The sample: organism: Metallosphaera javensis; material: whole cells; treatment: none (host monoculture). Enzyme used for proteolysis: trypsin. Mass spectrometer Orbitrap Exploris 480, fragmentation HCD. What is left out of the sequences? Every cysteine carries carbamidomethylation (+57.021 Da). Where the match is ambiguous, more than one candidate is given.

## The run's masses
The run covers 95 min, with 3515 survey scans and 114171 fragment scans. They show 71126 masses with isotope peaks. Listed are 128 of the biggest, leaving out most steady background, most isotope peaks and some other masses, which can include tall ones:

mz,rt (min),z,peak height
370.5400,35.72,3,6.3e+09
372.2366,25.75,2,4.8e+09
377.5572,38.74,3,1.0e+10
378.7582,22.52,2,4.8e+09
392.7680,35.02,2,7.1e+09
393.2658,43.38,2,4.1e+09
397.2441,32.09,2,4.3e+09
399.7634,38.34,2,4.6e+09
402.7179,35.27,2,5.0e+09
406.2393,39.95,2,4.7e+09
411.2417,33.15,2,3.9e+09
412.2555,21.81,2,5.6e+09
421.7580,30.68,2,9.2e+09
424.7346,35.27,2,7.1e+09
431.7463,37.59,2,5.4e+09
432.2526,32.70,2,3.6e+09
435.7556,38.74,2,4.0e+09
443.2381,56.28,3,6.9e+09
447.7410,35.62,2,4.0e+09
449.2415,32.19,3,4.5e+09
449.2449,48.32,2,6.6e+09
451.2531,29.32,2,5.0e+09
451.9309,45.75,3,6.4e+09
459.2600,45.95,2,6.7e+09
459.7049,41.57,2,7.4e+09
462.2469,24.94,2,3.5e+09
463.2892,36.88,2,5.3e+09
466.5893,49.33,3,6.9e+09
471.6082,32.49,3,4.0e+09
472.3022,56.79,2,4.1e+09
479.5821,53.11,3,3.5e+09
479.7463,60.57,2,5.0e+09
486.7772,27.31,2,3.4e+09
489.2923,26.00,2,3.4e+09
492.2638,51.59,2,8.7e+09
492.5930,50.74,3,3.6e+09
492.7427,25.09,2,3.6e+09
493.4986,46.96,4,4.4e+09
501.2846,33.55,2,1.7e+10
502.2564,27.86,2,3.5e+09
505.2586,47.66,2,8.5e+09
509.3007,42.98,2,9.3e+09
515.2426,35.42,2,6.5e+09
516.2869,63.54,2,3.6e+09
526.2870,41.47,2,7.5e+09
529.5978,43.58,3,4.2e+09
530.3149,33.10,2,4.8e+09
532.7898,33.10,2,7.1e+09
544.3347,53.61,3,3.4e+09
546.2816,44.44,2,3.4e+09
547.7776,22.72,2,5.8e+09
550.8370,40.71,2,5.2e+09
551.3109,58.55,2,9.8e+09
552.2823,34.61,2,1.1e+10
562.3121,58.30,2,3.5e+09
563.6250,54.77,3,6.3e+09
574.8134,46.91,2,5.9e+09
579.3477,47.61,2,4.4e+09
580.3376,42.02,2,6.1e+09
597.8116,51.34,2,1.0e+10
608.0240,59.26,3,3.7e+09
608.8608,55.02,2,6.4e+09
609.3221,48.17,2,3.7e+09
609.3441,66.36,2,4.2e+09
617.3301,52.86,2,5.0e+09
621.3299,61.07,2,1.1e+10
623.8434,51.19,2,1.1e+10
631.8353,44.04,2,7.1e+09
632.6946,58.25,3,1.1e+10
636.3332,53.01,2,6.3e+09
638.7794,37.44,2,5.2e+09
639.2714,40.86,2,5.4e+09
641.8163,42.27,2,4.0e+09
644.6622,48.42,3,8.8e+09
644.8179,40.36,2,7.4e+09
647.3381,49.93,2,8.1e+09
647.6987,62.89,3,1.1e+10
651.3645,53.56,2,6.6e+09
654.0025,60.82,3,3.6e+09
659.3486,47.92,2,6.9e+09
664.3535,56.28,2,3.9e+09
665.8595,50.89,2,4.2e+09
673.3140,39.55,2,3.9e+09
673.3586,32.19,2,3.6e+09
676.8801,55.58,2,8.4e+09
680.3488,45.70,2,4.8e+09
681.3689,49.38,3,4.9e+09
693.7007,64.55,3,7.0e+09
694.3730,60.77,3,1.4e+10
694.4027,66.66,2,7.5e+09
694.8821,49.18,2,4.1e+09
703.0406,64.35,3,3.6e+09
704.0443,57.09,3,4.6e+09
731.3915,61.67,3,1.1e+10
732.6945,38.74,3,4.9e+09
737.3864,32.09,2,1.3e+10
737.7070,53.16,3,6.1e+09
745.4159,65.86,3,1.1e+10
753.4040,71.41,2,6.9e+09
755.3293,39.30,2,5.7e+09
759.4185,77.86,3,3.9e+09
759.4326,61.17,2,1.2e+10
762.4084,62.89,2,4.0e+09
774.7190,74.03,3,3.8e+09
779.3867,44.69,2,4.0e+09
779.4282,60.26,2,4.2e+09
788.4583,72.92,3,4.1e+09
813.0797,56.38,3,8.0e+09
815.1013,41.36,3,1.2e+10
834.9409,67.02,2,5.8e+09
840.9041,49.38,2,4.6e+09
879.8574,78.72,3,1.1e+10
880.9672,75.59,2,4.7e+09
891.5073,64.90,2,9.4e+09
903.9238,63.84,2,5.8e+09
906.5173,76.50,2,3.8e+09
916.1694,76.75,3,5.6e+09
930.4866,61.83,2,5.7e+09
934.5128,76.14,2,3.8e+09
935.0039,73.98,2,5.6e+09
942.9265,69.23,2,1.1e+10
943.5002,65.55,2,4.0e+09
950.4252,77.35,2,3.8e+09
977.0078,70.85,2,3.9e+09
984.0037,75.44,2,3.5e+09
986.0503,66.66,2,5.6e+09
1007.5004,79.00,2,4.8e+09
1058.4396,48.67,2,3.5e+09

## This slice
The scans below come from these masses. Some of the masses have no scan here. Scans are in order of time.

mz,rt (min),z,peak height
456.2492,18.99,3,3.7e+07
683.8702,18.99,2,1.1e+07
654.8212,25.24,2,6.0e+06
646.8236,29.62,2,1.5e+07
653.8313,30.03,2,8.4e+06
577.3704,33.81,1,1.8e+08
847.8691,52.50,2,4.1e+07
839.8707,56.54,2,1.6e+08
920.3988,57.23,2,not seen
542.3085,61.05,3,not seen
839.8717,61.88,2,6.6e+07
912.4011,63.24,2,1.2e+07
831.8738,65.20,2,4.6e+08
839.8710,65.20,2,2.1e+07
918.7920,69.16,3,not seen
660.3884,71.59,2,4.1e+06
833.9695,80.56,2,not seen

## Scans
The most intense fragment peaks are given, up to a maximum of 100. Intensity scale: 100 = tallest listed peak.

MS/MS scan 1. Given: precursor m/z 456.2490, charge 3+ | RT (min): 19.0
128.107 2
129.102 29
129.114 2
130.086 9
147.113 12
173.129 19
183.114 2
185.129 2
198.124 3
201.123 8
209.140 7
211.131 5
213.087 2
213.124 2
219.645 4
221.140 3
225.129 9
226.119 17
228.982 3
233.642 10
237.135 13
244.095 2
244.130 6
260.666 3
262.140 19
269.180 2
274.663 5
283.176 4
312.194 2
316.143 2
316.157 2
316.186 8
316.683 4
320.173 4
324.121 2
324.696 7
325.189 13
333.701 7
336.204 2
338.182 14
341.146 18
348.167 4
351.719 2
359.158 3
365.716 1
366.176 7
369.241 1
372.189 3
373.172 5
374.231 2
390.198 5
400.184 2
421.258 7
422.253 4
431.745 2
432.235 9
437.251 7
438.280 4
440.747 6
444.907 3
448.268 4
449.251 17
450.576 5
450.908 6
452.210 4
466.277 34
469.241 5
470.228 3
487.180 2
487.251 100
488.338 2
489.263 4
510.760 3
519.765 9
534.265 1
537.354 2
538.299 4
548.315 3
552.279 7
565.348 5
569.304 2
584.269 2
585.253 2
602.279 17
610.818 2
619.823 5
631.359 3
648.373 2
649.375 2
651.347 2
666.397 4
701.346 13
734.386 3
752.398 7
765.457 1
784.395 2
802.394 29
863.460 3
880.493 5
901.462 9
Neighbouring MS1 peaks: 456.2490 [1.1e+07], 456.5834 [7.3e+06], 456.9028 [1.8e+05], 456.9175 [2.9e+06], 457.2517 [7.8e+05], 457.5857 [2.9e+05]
Assignments: 129.102 is y1-H2O, 130.086 is y1-NH3, 147.113 is y1, 173.129 is TV-CO internal, 183.114 is TV-H2O internal, 198.124 is PQ-CO internal, 201.123 is TV internal, 209.140 is VH-CO internal, 213.087 is DP internal, 213.124 is b2-NH3, 225.129 is b4-NH3++, 226.119 is PQ internal, 233.642 is b4++, 237.135 is VH internal, 244.095 is QD internal, 244.130 is y4++, 262.140 is y2, 274.663 is b5-NH3++, 283.176 is b5++, 312.194 is b3-NH3, 320.173 is TVH-H2O internal, 324.696 is b6-H2O++, 325.189 is b6-NH3++, 333.701 is b6++, 336.204 is VHV internal, 338.182 is TVH internal, 341.146 is DPQ internal, 372.189 is y3-H2O, 373.172 is y3-NH3, 374.231 is b7-H2O++, 390.198 is y3, 431.745 is b8-H2O++, 432.235 is b8-NH3++, 437.251 is TVHV internal, 438.280 is a4, 440.747 is b8++, 448.268 is b4-H2O, 449.251 is b4-NH3, 450.576 is prec-NH3+++, 450.908 is prec-NH3+++ iso1, 466.277 is b4, 469.241 is y4-H2O, 470.228 is y4-NH3, 487.251 is y4, 510.760 is y9-H2O++, 519.765 is y9++, 537.354 is a5, 548.315 is b5-NH3, 565.348 is b5, 569.304 is y10++, 584.269 is y5-H2O, 585.253 is y5-NH3, 602.279 is y5, 610.818 is b11++, 619.823 is y11++, 666.397 is b6, 701.346 is y6, 765.457 is b7, 802.394 is y7, 863.460 is b8-NH3, 880.493 is b8, 901.462 is y8
Proposed peptide: KTVHVTVDPQDK (0.99)

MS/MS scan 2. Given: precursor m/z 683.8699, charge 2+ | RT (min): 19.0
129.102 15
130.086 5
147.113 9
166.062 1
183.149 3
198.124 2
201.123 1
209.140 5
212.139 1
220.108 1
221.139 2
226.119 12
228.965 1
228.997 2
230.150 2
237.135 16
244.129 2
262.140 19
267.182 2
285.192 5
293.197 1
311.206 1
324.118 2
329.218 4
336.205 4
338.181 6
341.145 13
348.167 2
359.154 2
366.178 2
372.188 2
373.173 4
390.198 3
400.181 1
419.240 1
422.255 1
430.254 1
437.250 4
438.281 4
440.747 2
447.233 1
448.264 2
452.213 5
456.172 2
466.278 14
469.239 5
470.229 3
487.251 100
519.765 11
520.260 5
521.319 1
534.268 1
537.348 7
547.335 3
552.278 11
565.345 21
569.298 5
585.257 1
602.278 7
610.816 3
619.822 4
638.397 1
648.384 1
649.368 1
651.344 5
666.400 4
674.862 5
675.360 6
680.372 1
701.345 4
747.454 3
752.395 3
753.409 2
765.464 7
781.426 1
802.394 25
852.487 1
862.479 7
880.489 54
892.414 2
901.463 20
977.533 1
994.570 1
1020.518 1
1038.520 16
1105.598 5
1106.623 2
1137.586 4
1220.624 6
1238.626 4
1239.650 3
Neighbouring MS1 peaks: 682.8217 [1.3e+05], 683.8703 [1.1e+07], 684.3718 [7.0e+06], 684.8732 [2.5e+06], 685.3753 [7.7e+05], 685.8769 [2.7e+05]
The same neutral mass as scan 1, in a different charge state and at about the same time. Recurring here: scan 1's y4, y5, y6, y7, y8, y9++, y10++ and y11++.
Assignments: 129.102 is y1-H2O, 130.086 is y1-NH3, 147.113 is y1, 198.124 is PQ-CO internal, 201.123 is TV internal, 209.140 is VH-CO internal, 212.139 is b2-H2O, 226.119 is PQ internal, 230.150 is b2, 237.135 is VH internal, 244.129 is y2-H2O, 262.140 is y2, 311.206 is b3-H2O, 329.218 is b3, 336.205 is VHV internal, 338.181 is TVH internal, 341.145 is DPQ internal, 372.188 is y3-H2O, 373.173 is y3-NH3, 390.198 is y3, 437.250 is TVHV internal, 438.281 is a4, 440.747 is b8++, 448.264 is b4-H2O, 456.172 is DPQD internal, 466.278 is b4, 469.239 is y4-H2O, 470.229 is y4-NH3, 487.251 is y4, 519.765 is y9++, 537.348 is a5, 547.335 is b5-H2O, 565.345 is b5, 569.298 is y10++, 585.257 is y5-NH3, 602.278 is y5, 610.816 is b11++, 619.822 is y11++, 648.384 is b6-H2O, 649.368 is b6-NH3, 674.862 is prec-H2O++, 675.360 is prec-NH3++, 701.345 is y6, 747.454 is b7-H2O, 765.464 is b7, 802.394 is y7, 862.479 is b8-H2O, 880.489 is b8, 901.463 is y8, 977.533 is b9, 1020.518 is y9-H2O, 1038.520 is y9, 1105.598 is b10, 1137.586 is y10, 1220.624 is b11, 1238.626 is y11
Proposed peptide: KTVHVTVDPQDK (0.99)

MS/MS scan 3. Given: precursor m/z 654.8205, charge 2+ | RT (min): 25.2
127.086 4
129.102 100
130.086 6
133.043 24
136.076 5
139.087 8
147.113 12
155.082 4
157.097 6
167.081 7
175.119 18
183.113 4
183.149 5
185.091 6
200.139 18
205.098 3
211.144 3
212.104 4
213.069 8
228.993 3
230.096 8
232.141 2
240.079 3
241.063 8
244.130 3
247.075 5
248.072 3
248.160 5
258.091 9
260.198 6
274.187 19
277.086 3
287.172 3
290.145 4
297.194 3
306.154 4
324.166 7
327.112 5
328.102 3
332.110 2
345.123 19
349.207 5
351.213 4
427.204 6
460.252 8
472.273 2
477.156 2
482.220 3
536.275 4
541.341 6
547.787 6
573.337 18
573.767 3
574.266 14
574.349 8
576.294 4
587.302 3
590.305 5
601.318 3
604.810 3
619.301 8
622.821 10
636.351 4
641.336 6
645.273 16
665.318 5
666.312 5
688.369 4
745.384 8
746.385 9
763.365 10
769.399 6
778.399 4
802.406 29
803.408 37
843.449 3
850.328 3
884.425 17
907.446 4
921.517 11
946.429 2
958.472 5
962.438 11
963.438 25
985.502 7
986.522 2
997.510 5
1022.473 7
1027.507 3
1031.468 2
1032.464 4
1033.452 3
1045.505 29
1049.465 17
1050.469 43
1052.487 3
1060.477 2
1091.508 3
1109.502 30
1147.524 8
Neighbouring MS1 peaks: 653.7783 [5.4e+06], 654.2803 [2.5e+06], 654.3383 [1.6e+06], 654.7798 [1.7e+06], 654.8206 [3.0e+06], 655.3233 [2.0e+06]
Assignments: 129.102 is y1-H2O, 130.086 is y1-NH3, 147.113 is y1, 183.113 is b2-NH3, 200.139 is b2, 260.198 is y2, 287.172 is b3, 536.275 is y4, 587.302 is y10-CH4SO++, 601.318 is y5-CH4SO, 619.301 is y10++, 622.821 is prec-CH4SO++, 665.318 is y5, 778.399 is y6, 843.449 is y7-CH4SO, 907.446 is y7, 958.472 is y8-CH4SO, 1022.473 is y8, 1045.505 is y9-CH4SO, 1109.502 is y9
Proposed peptide: AKSDEIEM(ox)ELK (0.90)
Likely interfering peptide: CPSCGGDLGEVR/2 at m/z 653.78, with 175.119 is y1, 258.091 is b2, 274.187 is y2, 345.123 is b3, 460.252 is y4, 573.337 is y5, 745.384 is y7, 802.406 is y8, 962.438 is y9, 1049.465 is y10

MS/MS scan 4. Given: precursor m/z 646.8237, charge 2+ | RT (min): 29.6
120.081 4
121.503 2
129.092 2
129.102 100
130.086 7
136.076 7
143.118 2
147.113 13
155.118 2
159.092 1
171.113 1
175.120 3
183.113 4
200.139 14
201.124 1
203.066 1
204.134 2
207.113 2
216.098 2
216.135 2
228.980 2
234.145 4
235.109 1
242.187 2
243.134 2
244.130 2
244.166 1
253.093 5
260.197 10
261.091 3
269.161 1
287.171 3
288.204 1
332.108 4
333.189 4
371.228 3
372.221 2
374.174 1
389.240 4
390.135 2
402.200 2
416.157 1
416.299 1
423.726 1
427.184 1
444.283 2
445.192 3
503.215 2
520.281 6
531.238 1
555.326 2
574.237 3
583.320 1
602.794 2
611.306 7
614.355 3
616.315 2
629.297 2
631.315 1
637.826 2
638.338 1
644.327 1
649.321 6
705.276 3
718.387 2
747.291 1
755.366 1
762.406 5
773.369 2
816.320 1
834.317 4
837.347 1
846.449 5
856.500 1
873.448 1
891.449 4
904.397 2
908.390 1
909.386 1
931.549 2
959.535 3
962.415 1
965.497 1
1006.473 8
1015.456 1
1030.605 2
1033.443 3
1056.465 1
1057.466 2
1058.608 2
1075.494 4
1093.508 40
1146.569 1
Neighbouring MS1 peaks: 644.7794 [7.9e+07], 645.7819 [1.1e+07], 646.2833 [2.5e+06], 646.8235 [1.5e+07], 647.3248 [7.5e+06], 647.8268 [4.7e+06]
Relative to scan 3, this peptide measures about 15.99 Da lighter. Shared peaks include scan 3's b2, b3, y1 and y2. Shifted by that mass: scan 3's y4 to 520.281, y5 to 649.321, y6 to 762.406, y7 to 891.449, y8 to 1006.473.
Assignments: 129.102 is y1-H2O, 130.086 is y1-NH3, 147.113 is y1, 183.113 is b2-NH3, 200.139 is b2, 203.066 is SD internal, 216.135 is KS internal, 242.187 is y2-H2O, 243.134 is EI internal, 260.197 is y2, 261.091 is EM internal, 269.161 is b3-H2O, 287.171 is b3, 332.108 is SDE internal, 371.228 is y3-H2O, 374.174 is IEM internal, 389.240 is y3, 390.135 is EME internal, 402.200 is b4, 445.192 is SDEI internal, 503.215 is EIEM internal, 520.281 is y4, 531.238 is b5, 602.794 is y10-NH3++, 611.306 is y10++, 631.315 is y5-H2O, 637.826 is prec-H2O++, 644.327 is b6, 649.321 is y5, 755.366 is b7-H2O, 762.406 is y6, 773.369 is b7, 873.448 is y7-H2O, 891.449 is y7, 904.397 is b8, 1006.473 is y8, 1033.443 is b9, 1075.494 is y9-H2O, 1093.508 is y9
Proposed peptide: AKSDEIEMELK (0.99)

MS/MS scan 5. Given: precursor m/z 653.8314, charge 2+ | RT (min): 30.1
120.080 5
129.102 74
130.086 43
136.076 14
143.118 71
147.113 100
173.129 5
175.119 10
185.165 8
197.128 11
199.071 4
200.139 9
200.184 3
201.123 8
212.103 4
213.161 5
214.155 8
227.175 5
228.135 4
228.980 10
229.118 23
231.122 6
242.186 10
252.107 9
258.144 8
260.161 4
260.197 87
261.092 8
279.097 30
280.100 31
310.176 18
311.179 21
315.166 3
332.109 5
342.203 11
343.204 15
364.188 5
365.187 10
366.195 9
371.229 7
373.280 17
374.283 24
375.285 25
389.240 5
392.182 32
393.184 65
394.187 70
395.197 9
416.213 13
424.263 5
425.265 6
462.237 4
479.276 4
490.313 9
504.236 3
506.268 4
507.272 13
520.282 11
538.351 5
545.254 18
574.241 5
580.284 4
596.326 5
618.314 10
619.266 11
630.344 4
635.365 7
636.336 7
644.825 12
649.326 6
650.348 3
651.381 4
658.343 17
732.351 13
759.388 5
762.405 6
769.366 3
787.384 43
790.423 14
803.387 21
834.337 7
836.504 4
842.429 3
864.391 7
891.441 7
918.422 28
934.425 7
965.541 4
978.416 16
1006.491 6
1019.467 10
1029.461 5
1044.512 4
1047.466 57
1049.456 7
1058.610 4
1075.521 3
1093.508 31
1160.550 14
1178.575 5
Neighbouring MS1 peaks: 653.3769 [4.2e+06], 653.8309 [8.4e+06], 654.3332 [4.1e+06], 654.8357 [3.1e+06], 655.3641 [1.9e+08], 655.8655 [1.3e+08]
Against scan 4, this peptide measures about 14.02 Da heavier. Recurring here: that scan's y1, y2, y3, y4, y5, y6, y7 and y9. Moved by the same mass: that scan's b2 to 214.155, b4 to 416.213, b5 to 545.254, b6 to 658.343, b7 to 787.384.
Assignments: 129.102 is y1-H2O, 130.086 is y1-NH3, 147.113 is y1, 197.128 is b2-NH3, 214.155 is b2, 242.186 is y2-H2O, 260.197 is y2, 261.092 is EM internal, 332.109 is SDE internal, 371.229 is y3-H2O, 389.240 is y3, 416.213 is b4, 520.282 is y4, 545.254 is b5, 618.314 is y10++, 630.344 is a6, 644.825 is prec-H2O++, 649.326 is y5, 658.343 is b6, 759.388 is a7, 762.405 is y6, 769.366 is b7-H2O, 787.384 is b7, 891.441 is y7, 918.422 is b8, 1019.467 is a9, 1029.461 is b9-H2O, 1047.466 is b9, 1093.508 is y9, 1160.550 is b10
Proposed peptide: AK(me)SDEIEMELK (0.90)

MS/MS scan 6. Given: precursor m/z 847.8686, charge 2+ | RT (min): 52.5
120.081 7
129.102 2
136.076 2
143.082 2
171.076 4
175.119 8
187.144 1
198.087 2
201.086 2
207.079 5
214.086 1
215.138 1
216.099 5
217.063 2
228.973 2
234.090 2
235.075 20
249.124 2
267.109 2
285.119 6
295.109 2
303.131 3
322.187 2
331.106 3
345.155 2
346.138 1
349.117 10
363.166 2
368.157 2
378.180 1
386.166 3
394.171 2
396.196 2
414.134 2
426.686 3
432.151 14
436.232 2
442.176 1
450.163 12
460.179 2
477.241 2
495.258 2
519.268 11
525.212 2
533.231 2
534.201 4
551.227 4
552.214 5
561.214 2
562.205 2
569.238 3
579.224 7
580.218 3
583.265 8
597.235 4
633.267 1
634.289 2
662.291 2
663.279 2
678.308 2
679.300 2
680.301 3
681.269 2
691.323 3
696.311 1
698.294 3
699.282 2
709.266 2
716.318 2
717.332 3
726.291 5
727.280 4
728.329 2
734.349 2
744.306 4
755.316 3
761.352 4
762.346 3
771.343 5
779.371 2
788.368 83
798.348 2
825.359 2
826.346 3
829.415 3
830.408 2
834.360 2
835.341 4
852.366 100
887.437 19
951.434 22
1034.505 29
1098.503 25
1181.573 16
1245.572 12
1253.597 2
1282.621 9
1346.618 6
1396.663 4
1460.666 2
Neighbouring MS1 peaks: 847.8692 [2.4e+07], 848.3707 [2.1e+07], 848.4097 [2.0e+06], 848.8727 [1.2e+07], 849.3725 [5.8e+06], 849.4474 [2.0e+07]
Assignments: 120.081 is F immonium, 171.076 is b2-CH4SO, 175.119 is y1, 198.087 is NT-H2O internal, 207.079 is a2, 216.099 is NT internal, 217.063 is b2-H2O, 235.075 is b2, 249.124 is TF internal, 285.119 is b3-CH4SO, 303.131 is SNT internal, 322.187 is y2, 331.106 is b3-H2O, 345.155 is NTF-H2O internal, 349.117 is b3, 363.166 is NTF internal, 386.166 is b4-CH4SO, 426.686 is y7++, 432.151 is b4-H2O, 436.232 is y3, 450.163 is b4, 495.258 is TFFV internal, 519.268 is y4-CH4SO, 569.238 is a5, 579.224 is b5-H2O, 583.265 is y4, 597.235 is b5, 680.301 is b6-CH4SO, 681.269 is y5-NH3, 698.294 is y5, 726.291 is b6-H2O, 727.280 is b6-NH3, 744.306 is b6, 755.316 is y6, 779.371 is b7-CH4SO, 788.368 is y7-CH4SO, 825.359 is b7-H2O, 826.346 is b7-NH3, 834.360 is y7-H2O, 835.341 is y7-NH3, 852.366 is y7, 887.437 is y8-CH4SO, 951.434 is y8, 1034.505 is y9-CH4SO, 1098.503 is y9, 1181.573 is y10-CH4SO, 1245.572 is y10, 1282.621 is y11-CH4SO, 1346.618 is y11, 1396.663 is y12-CH4SO, 1460.666 is y12
Proposed peptide: M(ox)SNTFFVPGDM(ox)NFR (0.99)

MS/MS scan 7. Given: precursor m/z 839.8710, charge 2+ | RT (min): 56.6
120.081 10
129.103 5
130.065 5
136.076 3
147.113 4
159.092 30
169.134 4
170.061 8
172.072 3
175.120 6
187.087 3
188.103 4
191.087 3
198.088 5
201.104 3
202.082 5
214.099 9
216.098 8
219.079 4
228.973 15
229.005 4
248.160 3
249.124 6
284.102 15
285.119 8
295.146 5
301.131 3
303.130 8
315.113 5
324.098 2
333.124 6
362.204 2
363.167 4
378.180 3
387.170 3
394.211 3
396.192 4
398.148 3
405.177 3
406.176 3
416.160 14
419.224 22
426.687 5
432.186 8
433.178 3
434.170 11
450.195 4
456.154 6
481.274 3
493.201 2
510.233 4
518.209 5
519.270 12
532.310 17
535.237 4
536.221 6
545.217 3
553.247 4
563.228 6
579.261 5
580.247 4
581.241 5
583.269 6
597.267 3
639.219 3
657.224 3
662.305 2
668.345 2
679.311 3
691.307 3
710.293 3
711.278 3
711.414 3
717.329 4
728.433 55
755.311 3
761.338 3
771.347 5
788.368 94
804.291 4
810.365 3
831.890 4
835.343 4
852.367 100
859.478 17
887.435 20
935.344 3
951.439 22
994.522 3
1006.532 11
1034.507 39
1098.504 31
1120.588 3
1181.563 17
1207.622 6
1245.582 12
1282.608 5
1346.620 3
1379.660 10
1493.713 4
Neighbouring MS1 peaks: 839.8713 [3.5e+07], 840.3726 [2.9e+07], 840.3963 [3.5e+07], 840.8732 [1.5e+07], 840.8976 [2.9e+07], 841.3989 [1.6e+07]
Against scan 6, the neutral mass is about 16.00 Da lighter. Recurring here: that scan's y4, y6, y7, y7++, y8, y9, y10 and y11. Shifted by that mass: that scan's b2 to 219.079, b3 to 333.124, b4 to 434.170, b5 to 581.241.
Assignments: 120.081 is F immonium, 175.120 is y1, 191.087 is a2, 219.079 is b2, 285.119 is SNT-H2O internal, 303.130 is SNT internal, 315.113 is b3-H2O, 333.124 is b3, 363.167 is NTF internal, 378.180 is TFF-H2O internal, 394.211 is FFV internal, 396.192 is TFF internal, 406.176 is a4, 416.160 is b4-H2O, 426.687 is y7++, 434.170 is b4, 450.195 is SNTF internal, 510.233 is NTFF internal, 519.270 is y4-CH4SO, 553.247 is a5, 563.228 is b5-H2O, 581.241 is b5, 583.269 is y4, 710.293 is b6-H2O, 711.278 is b6-NH3, 755.311 is y6, 788.368 is y7-CH4SO, 835.343 is y7-NH3, 852.367 is y7, 887.435 is y8-CH4SO, 951.439 is y8, 1034.507 is y9-CH4SO, 1098.504 is y9, 1245.582 is y10, 1346.620 is y11
Proposed peptide: MSNTFFVPGDM(ox)NFR (0.99)
Likely interfering peptide: WNGDSNFMPVIGNTK/2 at m/z 840.40, with 147.113 is y1, 248.160 is y2, 301.131 is b2, 362.204 is y3, 419.224 is y4, 532.310 is y5, 728.433 is y7, 1006.532 is y9, 1120.588 is y10, 1207.622 is y11, 1379.660 is y13, 1493.713 is y14

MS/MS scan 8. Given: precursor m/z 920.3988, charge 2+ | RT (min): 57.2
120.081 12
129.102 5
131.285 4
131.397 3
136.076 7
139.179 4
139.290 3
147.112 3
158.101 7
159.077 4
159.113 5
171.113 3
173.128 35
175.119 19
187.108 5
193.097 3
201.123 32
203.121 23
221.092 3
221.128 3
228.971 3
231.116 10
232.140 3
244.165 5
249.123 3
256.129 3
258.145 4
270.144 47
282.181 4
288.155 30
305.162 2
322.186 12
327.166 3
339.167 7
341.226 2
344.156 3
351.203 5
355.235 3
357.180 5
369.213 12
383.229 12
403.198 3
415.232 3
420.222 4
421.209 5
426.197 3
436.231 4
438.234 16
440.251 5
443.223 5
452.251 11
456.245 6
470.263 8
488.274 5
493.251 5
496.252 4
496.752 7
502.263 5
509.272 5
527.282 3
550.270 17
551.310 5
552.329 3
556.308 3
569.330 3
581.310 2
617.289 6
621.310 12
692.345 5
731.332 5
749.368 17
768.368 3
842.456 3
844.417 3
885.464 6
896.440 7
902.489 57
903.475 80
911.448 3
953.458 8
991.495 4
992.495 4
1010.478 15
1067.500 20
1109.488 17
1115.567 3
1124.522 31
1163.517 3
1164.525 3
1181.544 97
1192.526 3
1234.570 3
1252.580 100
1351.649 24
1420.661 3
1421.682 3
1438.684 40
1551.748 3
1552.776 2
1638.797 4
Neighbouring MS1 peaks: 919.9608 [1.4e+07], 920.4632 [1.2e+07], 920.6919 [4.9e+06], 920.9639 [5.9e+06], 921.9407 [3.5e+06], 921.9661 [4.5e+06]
Assignments: 120.081 is F immonium, 136.076 is Y immonium, 175.119 is y1, 193.097 is a2, 221.092 is b2, 403.198 is b4-H2O, 421.209 is b4, 768.368 is y6, 1109.488 is y9, 1192.526 is y10-CH4SO
Proposed peptide: GYISYM(ox)PEDAFPYDR (0.90)
Likely interfering peptide: SISISVAGGGGGFGAAGGFGGR/2 at m/z 919.96, with 201.123 is b2, 232.140 is y2, 288.155 is b3, 436.231 is y4, 488.274 is b5, 493.251 is y5, 550.270 is y6, 621.310 is y7, 692.345 is y8, 749.368 is y9, 896.440 is y10, 953.458 is y11, 1010.478 is y12, 1067.500 is y13, 1124.522 is y14, 1181.544 is y15, 1252.580 is y16, 1351.649 is y17, 1438.684 is y18, 1638.797 is y20

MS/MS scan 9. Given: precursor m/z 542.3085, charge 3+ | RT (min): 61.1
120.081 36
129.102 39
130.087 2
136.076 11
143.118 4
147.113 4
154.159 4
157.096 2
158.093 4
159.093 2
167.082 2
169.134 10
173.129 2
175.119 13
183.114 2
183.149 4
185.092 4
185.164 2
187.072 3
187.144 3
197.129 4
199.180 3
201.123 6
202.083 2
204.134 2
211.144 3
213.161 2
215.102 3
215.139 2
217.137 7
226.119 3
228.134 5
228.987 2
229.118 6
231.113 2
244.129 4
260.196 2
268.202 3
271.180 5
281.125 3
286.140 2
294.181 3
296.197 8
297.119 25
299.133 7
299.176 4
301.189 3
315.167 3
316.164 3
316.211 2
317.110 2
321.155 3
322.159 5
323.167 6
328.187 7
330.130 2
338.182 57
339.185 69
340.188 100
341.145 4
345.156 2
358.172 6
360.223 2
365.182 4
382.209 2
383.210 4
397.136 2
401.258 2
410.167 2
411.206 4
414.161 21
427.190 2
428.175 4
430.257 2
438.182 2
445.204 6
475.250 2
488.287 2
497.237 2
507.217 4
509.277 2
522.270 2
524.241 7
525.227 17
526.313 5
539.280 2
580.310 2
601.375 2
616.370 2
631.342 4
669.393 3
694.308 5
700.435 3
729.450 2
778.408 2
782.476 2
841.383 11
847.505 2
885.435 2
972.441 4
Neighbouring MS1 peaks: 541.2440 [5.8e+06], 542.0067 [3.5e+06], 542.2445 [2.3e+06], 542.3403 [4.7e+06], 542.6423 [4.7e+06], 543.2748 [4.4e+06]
Assignments: 120.081 is F immonium, 129.102 is y1-H2O, 130.087 is y1-NH3, 136.076 is Y immonium, 147.113 is y1, 204.134 is y2, 301.189 is b5++, 360.223 is y4, 475.250 is y5, 488.287 is b4, 601.375 is b5, 631.342 is y7, 700.435 is b6, 778.408 is y8, 847.505 is b7
Proposed peptide: KPYVIVFFGVN(deam)GVGK (0.85)

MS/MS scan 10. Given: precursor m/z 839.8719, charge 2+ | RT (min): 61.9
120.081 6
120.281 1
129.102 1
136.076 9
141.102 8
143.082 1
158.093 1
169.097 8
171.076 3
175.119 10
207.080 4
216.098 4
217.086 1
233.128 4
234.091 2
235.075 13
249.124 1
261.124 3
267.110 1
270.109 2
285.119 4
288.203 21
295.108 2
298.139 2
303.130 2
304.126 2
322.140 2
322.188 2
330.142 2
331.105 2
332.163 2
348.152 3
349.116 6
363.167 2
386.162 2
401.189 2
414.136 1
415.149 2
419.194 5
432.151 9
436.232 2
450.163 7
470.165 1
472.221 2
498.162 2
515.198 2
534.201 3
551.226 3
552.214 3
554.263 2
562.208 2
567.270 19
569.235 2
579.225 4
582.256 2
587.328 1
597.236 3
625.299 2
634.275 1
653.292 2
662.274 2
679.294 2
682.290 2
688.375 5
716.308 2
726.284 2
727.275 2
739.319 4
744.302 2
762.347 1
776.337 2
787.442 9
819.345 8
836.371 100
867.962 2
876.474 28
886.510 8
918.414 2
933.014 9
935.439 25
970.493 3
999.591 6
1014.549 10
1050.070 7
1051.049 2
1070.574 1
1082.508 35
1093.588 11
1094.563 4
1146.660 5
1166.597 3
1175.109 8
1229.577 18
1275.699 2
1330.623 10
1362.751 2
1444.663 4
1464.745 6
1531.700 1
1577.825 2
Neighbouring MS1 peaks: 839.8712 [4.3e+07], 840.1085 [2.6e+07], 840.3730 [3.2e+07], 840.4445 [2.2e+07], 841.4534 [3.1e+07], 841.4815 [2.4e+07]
Relative to scan 6, this peptide measures about 15.99 Da lighter. The peaks in common include scan 6's b2, b3, b4, b5, b6, y1, y2 and y3. Moved by the same mass: scan 6's y4 to 567.270, y5 to 682.290, y6 to 739.319, y7 to 836.371, y8 to 935.439.
Assignments: 120.081 is F immonium, 158.093 is y1-NH3, 171.076 is b2-CH4SO, 175.119 is y1, 207.080 is a2, 216.098 is NT internal, 235.075 is b2, 249.124 is TF internal, 270.109 is PGD internal, 285.119 is b3-CH4SO, 303.130 is SNT internal, 322.188 is y2, 331.105 is b3-H2O, 349.116 is b3, 363.167 is NTF internal, 432.151 is b4-H2O, 436.232 is y3, 450.163 is b4, 567.270 is y4, 569.235 is a5, 579.225 is b5-H2O, 597.236 is b5, 682.290 is y5, 716.308 is a6, 726.284 is b6-H2O, 727.275 is b6-NH3, 739.319 is y6, 744.302 is b6, 819.345 is y7-NH3, 836.371 is y7, 918.414 is y8-NH3, 935.439 is y8, 1082.508 is y9, 1229.577 is y10, 1330.623 is y11, 1444.663 is y12, 1531.700 is y13
Proposed peptide: M(ox)SNTFFVPGDMNFR (0.99)
Likely interfering peptide: VSESEFLVVTNAINR/2 at m/z 839.45, with 587.328 is y5, 679.294 is b6, 688.375 is y6, 787.442 is y7, 886.510 is y8, 999.591 is y9, 1146.660 is y10, 1275.699 is y11

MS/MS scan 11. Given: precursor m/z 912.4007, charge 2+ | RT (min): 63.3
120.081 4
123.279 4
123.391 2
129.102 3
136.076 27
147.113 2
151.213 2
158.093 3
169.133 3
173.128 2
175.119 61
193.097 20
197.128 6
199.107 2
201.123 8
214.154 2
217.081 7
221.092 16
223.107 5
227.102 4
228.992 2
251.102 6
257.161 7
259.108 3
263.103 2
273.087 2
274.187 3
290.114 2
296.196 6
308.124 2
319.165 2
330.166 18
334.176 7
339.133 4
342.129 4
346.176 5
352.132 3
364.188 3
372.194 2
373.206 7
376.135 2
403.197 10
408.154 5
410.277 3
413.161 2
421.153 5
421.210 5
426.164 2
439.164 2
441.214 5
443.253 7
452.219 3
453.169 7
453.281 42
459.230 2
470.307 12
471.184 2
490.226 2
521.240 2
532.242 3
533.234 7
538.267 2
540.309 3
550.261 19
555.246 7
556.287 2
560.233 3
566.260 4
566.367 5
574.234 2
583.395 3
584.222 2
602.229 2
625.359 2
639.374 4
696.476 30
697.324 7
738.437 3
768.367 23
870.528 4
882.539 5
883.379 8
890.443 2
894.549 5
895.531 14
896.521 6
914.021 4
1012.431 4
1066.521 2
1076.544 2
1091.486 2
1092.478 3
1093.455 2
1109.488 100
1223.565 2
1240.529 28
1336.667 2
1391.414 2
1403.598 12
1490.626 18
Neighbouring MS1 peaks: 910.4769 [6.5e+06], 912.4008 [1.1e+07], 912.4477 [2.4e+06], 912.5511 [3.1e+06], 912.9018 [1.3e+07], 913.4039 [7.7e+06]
Compared with scan 8, the neutral mass is about 16.00 Da lighter. Recurring here: that scan's b2, b4, y1, y6 and y9.
Assignments: 120.081 is F immonium, 136.076 is Y immonium, 158.093 is y1-NH3, 173.128 is IS-CO internal, 175.119 is y1, 193.097 is a2, 199.107 is PE-CO internal, 201.123 is IS internal, 221.092 is b2, 223.107 is SY-CO internal, 227.102 is PE internal, 251.102 is SY internal, 334.176 is b3, 342.129 is PED internal, 346.176 is YIS-H2O internal, 364.188 is YIS internal, 403.197 is b4-H2O, 421.210 is b4, 533.234 is y4-NH3, 550.261 is y4, 555.246 is y9++, 560.233 is PEDAF internal, 566.260 is b5-H2O, 697.324 is y5, 768.367 is y6, 1012.431 is y8, 1091.486 is y9-H2O, 1109.488 is y9, 1240.529 is y10, 1403.598 is y11, 1490.626 is y12
Proposed peptide: GYISYMPEDAFPYDR (0.99)

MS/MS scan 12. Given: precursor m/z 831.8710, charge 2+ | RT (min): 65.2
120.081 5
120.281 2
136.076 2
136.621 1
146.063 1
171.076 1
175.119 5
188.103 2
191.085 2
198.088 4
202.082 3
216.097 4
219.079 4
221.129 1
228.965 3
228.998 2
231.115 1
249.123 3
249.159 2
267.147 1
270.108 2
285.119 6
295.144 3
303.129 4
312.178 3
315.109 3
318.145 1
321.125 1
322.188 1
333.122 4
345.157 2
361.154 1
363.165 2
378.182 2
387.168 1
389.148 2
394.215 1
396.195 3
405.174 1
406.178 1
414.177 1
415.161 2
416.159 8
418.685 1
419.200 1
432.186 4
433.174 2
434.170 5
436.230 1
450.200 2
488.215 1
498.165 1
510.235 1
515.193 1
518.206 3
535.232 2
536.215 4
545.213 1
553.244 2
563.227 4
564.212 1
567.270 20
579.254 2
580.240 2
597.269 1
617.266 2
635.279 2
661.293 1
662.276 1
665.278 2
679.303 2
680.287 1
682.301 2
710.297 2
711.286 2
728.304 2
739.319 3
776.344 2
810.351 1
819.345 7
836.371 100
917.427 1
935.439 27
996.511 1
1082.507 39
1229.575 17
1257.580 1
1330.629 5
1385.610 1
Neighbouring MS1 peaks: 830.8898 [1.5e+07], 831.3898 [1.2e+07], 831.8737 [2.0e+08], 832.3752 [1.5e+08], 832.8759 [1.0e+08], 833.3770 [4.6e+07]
Compared with scan 7, the neutral mass is about 16.00 Da lighter. Recurring here: scan 7's b2, b3, b4 and y1. Shifted by that mass, divided by the ion's charge: that scan's y4 to 567.270, y6 to 739.319, y7 to 836.371, y7++ to 418.685, y8 to 935.439.
Assignments: 120.081 is F immonium, 175.119 is y1, 188.103 is NT-CO internal, 191.085 is a2, 198.088 is NT-H2O internal, 202.082 is SN internal, 216.097 is NT internal, 219.079 is b2, 221.129 is TF-CO internal, 231.115 is TF-H2O internal, 249.123 is TF internal, 267.147 is FF-CO internal, 270.108 is PGD internal, 285.119 is SNT-H2O internal, 295.144 is FF internal, 303.129 is SNT internal, 315.109 is b3-H2O, 322.188 is y2, 333.122 is b3, 345.157 is NTF-H2O internal, 363.165 is NTF internal, 394.215 is FFV internal, 406.178 is a4, 416.159 is b4-H2O, 418.685 is y7++, 419.200 is y3-NH3, 434.170 is b4, 436.230 is y3, 450.200 is SNTF internal, 510.235 is NTFF internal, 515.193 is PGDMN internal, 563.227 is b5-H2O, 564.212 is b5-NH3, 567.270 is y4, 682.301 is y5, 710.297 is b6-H2O, 711.286 is b6-NH3, 728.304 is b6, 739.319 is y6, 810.351 is b7-NH3, 819.345 is y7-NH3, 836.371 is y7, 917.427 is y8-H2O, 935.439 is y8, 1082.507 is y9, 1229.575 is y10, 1330.629 is y11
Proposed peptide: MSNTFFVPGDMNFR (0.99)

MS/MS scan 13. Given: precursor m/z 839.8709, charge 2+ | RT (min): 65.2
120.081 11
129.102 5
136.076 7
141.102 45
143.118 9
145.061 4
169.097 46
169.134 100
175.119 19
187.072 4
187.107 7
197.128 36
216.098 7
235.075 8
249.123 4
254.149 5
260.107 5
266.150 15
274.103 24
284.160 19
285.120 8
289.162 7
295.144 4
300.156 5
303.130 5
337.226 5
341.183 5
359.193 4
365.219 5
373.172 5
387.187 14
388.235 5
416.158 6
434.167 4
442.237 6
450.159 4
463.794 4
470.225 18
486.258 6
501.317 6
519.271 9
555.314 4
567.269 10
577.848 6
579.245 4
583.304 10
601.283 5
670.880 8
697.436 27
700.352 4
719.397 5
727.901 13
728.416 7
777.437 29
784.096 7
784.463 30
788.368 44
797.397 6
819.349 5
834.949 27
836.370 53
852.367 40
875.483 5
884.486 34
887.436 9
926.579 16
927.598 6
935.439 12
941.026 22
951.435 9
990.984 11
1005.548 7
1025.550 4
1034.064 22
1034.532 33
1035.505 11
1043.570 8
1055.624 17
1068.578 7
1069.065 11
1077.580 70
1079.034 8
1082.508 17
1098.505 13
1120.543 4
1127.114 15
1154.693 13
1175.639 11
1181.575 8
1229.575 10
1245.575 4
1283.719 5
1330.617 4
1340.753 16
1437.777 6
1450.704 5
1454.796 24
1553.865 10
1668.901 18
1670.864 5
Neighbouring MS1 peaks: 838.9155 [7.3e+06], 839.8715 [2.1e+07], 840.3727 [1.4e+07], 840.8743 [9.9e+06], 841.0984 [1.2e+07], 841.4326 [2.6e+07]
Same precursor as scan 10, but 3 min later. The peaks in common include that scan's b2, y1, y4, y7, y8, y9, y10 and y11.
Assignments: 120.081 is F immonium, 175.119 is y1, 235.075 is b2, 285.120 is b3-CH4SO, 567.269 is y4, 819.349 is y7-NH3, 836.370 is y7, 935.439 is y8, 1082.508 is y9, 1229.575 is y10, 1330.617 is y11
Proposed peptide: M(ox)SNTFFVPGDMNFR (0.90)

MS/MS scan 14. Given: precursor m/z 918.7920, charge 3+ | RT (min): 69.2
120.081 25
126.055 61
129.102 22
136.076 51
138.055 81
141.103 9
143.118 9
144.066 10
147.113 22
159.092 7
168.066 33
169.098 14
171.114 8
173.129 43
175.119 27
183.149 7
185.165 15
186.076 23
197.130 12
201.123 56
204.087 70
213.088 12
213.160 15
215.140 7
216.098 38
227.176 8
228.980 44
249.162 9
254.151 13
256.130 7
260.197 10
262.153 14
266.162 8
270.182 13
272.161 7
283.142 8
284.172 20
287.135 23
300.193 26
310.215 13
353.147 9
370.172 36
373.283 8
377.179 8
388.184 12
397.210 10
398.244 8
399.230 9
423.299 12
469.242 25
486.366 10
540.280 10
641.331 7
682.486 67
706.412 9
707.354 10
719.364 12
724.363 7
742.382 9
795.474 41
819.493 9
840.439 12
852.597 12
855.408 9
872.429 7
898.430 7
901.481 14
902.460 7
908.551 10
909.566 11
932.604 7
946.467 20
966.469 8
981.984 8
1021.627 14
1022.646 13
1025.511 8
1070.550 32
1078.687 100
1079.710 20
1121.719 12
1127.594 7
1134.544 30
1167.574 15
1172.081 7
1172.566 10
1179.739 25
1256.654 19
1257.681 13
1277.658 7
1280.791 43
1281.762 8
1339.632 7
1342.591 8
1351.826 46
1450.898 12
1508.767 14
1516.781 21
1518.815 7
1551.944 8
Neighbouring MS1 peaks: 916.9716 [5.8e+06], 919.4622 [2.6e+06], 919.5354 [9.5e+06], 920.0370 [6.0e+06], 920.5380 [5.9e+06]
Assignments: 136.076 is Y immonium, 159.092 is W immonium, 173.129 is a2, 175.119 is y1, 201.123 is b2, 287.135 is y2-NH3, 300.193 is b3, 399.230 is y3-H2O, 946.467 is y15++, 981.984 is y16++, 1025.511 is y17++, 1256.654 is y10, 1516.781 is y12
Proposed peptide: TVVIYESAPDYPYPDKWAEIIER (0.90)

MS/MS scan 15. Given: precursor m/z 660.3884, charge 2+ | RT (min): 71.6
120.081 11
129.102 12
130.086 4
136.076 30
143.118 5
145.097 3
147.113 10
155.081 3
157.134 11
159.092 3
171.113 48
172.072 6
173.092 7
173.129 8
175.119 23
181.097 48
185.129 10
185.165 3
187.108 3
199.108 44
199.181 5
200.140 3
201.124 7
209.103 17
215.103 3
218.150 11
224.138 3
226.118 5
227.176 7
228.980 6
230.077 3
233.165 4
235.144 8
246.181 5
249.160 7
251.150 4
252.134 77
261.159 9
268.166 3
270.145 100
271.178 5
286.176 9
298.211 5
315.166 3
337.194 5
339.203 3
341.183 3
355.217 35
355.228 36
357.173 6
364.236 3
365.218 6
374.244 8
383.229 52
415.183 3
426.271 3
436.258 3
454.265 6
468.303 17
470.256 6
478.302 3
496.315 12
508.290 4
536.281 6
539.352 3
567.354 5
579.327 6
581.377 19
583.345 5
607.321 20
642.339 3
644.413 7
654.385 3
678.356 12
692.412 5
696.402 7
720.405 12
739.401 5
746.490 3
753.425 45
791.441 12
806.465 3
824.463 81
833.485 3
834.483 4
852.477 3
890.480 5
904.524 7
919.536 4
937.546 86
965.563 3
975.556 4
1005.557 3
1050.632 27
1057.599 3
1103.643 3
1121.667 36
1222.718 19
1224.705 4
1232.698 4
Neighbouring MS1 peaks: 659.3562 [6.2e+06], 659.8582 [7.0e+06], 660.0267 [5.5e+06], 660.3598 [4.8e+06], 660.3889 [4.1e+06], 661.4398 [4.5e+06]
Assignments: 129.102 is y1-H2O, 130.086 is y1-NH3, 145.097 is TA-CO internal, 147.113 is y1, 155.081 is TA-H2O internal, 157.134 is AI-CO internal, 171.113 is a2, 173.092 is TA internal, 181.097 is b2-H2O, 185.129 is AI internal, 199.108 is b2, 199.181 is IL-CO internal, 200.140 is y2-H2O, 201.124 is y2-NH3, 209.103 is HA internal, 218.150 is y2, 227.176 is IL internal, 251.150 is LH internal, 252.134 is b3-H2O, 268.166 is TAI-H2O internal, 270.145 is b3, 286.176 is TAI internal, 298.211 is AIL internal, 364.236 is LLH internal, 365.218 is b4-H2O, 383.229 is b4, 478.302 is b5-H2O, 496.315 is b5, 539.352 is a6, 567.354 is b6, 581.377 is y5, 696.402 is y6, 739.401 is b8, 753.425 is y7, 824.463 is y8, 852.477 is b9, 919.536 is y9-H2O, 937.546 is y9, 965.563 is b10, 1050.632 is y10, 1121.667 is y11, 1222.718 is y12
Proposed peptide: PTAILAGDLLHAK (0.99)

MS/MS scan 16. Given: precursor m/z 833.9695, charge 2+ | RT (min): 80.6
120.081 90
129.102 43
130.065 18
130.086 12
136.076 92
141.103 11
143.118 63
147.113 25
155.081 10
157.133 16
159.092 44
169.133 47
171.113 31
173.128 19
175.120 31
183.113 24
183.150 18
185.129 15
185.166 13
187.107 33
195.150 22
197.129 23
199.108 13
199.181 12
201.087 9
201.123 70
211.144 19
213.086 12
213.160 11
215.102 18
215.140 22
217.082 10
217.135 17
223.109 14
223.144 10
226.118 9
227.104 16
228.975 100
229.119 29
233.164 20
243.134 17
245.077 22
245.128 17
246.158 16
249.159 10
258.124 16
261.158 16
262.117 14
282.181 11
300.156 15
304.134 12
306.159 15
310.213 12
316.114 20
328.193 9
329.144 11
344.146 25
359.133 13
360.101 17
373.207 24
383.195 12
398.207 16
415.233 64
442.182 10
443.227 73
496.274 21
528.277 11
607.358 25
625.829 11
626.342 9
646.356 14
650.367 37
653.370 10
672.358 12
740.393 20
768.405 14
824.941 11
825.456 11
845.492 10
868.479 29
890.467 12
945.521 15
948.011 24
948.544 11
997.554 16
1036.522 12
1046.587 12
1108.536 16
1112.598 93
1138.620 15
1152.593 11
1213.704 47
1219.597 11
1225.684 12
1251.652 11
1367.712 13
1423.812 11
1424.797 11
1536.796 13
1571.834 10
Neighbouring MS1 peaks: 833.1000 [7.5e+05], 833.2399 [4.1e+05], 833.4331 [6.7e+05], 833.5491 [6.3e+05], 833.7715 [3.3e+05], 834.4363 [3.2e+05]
Assignments: none made
Proposed peptide: unknown

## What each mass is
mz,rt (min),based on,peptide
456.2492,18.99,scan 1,KTVHVTVDPQDK
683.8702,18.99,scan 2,KTVHVTVDPQDK
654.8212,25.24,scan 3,AKSDEIEM(ox)ELK
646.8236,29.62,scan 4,AKSDEIEMELK
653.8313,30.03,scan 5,AK(me)SDEIEMELK
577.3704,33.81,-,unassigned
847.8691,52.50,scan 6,M(ox)SNTFFVPGDM(ox)NFR
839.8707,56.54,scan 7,MSNTFFVPGDM(ox)NFR
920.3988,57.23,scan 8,GYISYM(ox)PEDAFPYDR
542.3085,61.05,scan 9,KPYVIVFFGVN(deam)GVGK
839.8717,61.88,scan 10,M(ox)SNTFFVPGDMNFR
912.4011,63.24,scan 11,GYISYMPEDAFPYDR
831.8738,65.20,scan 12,MSNTFFVPGDMNFR
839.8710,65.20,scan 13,M(ox)SNTFFVPGDMNFR
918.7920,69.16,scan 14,TVVIYESAPDYPYPDKWAEIIER
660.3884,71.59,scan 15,PTAILAGDLLHAK
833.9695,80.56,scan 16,unassigned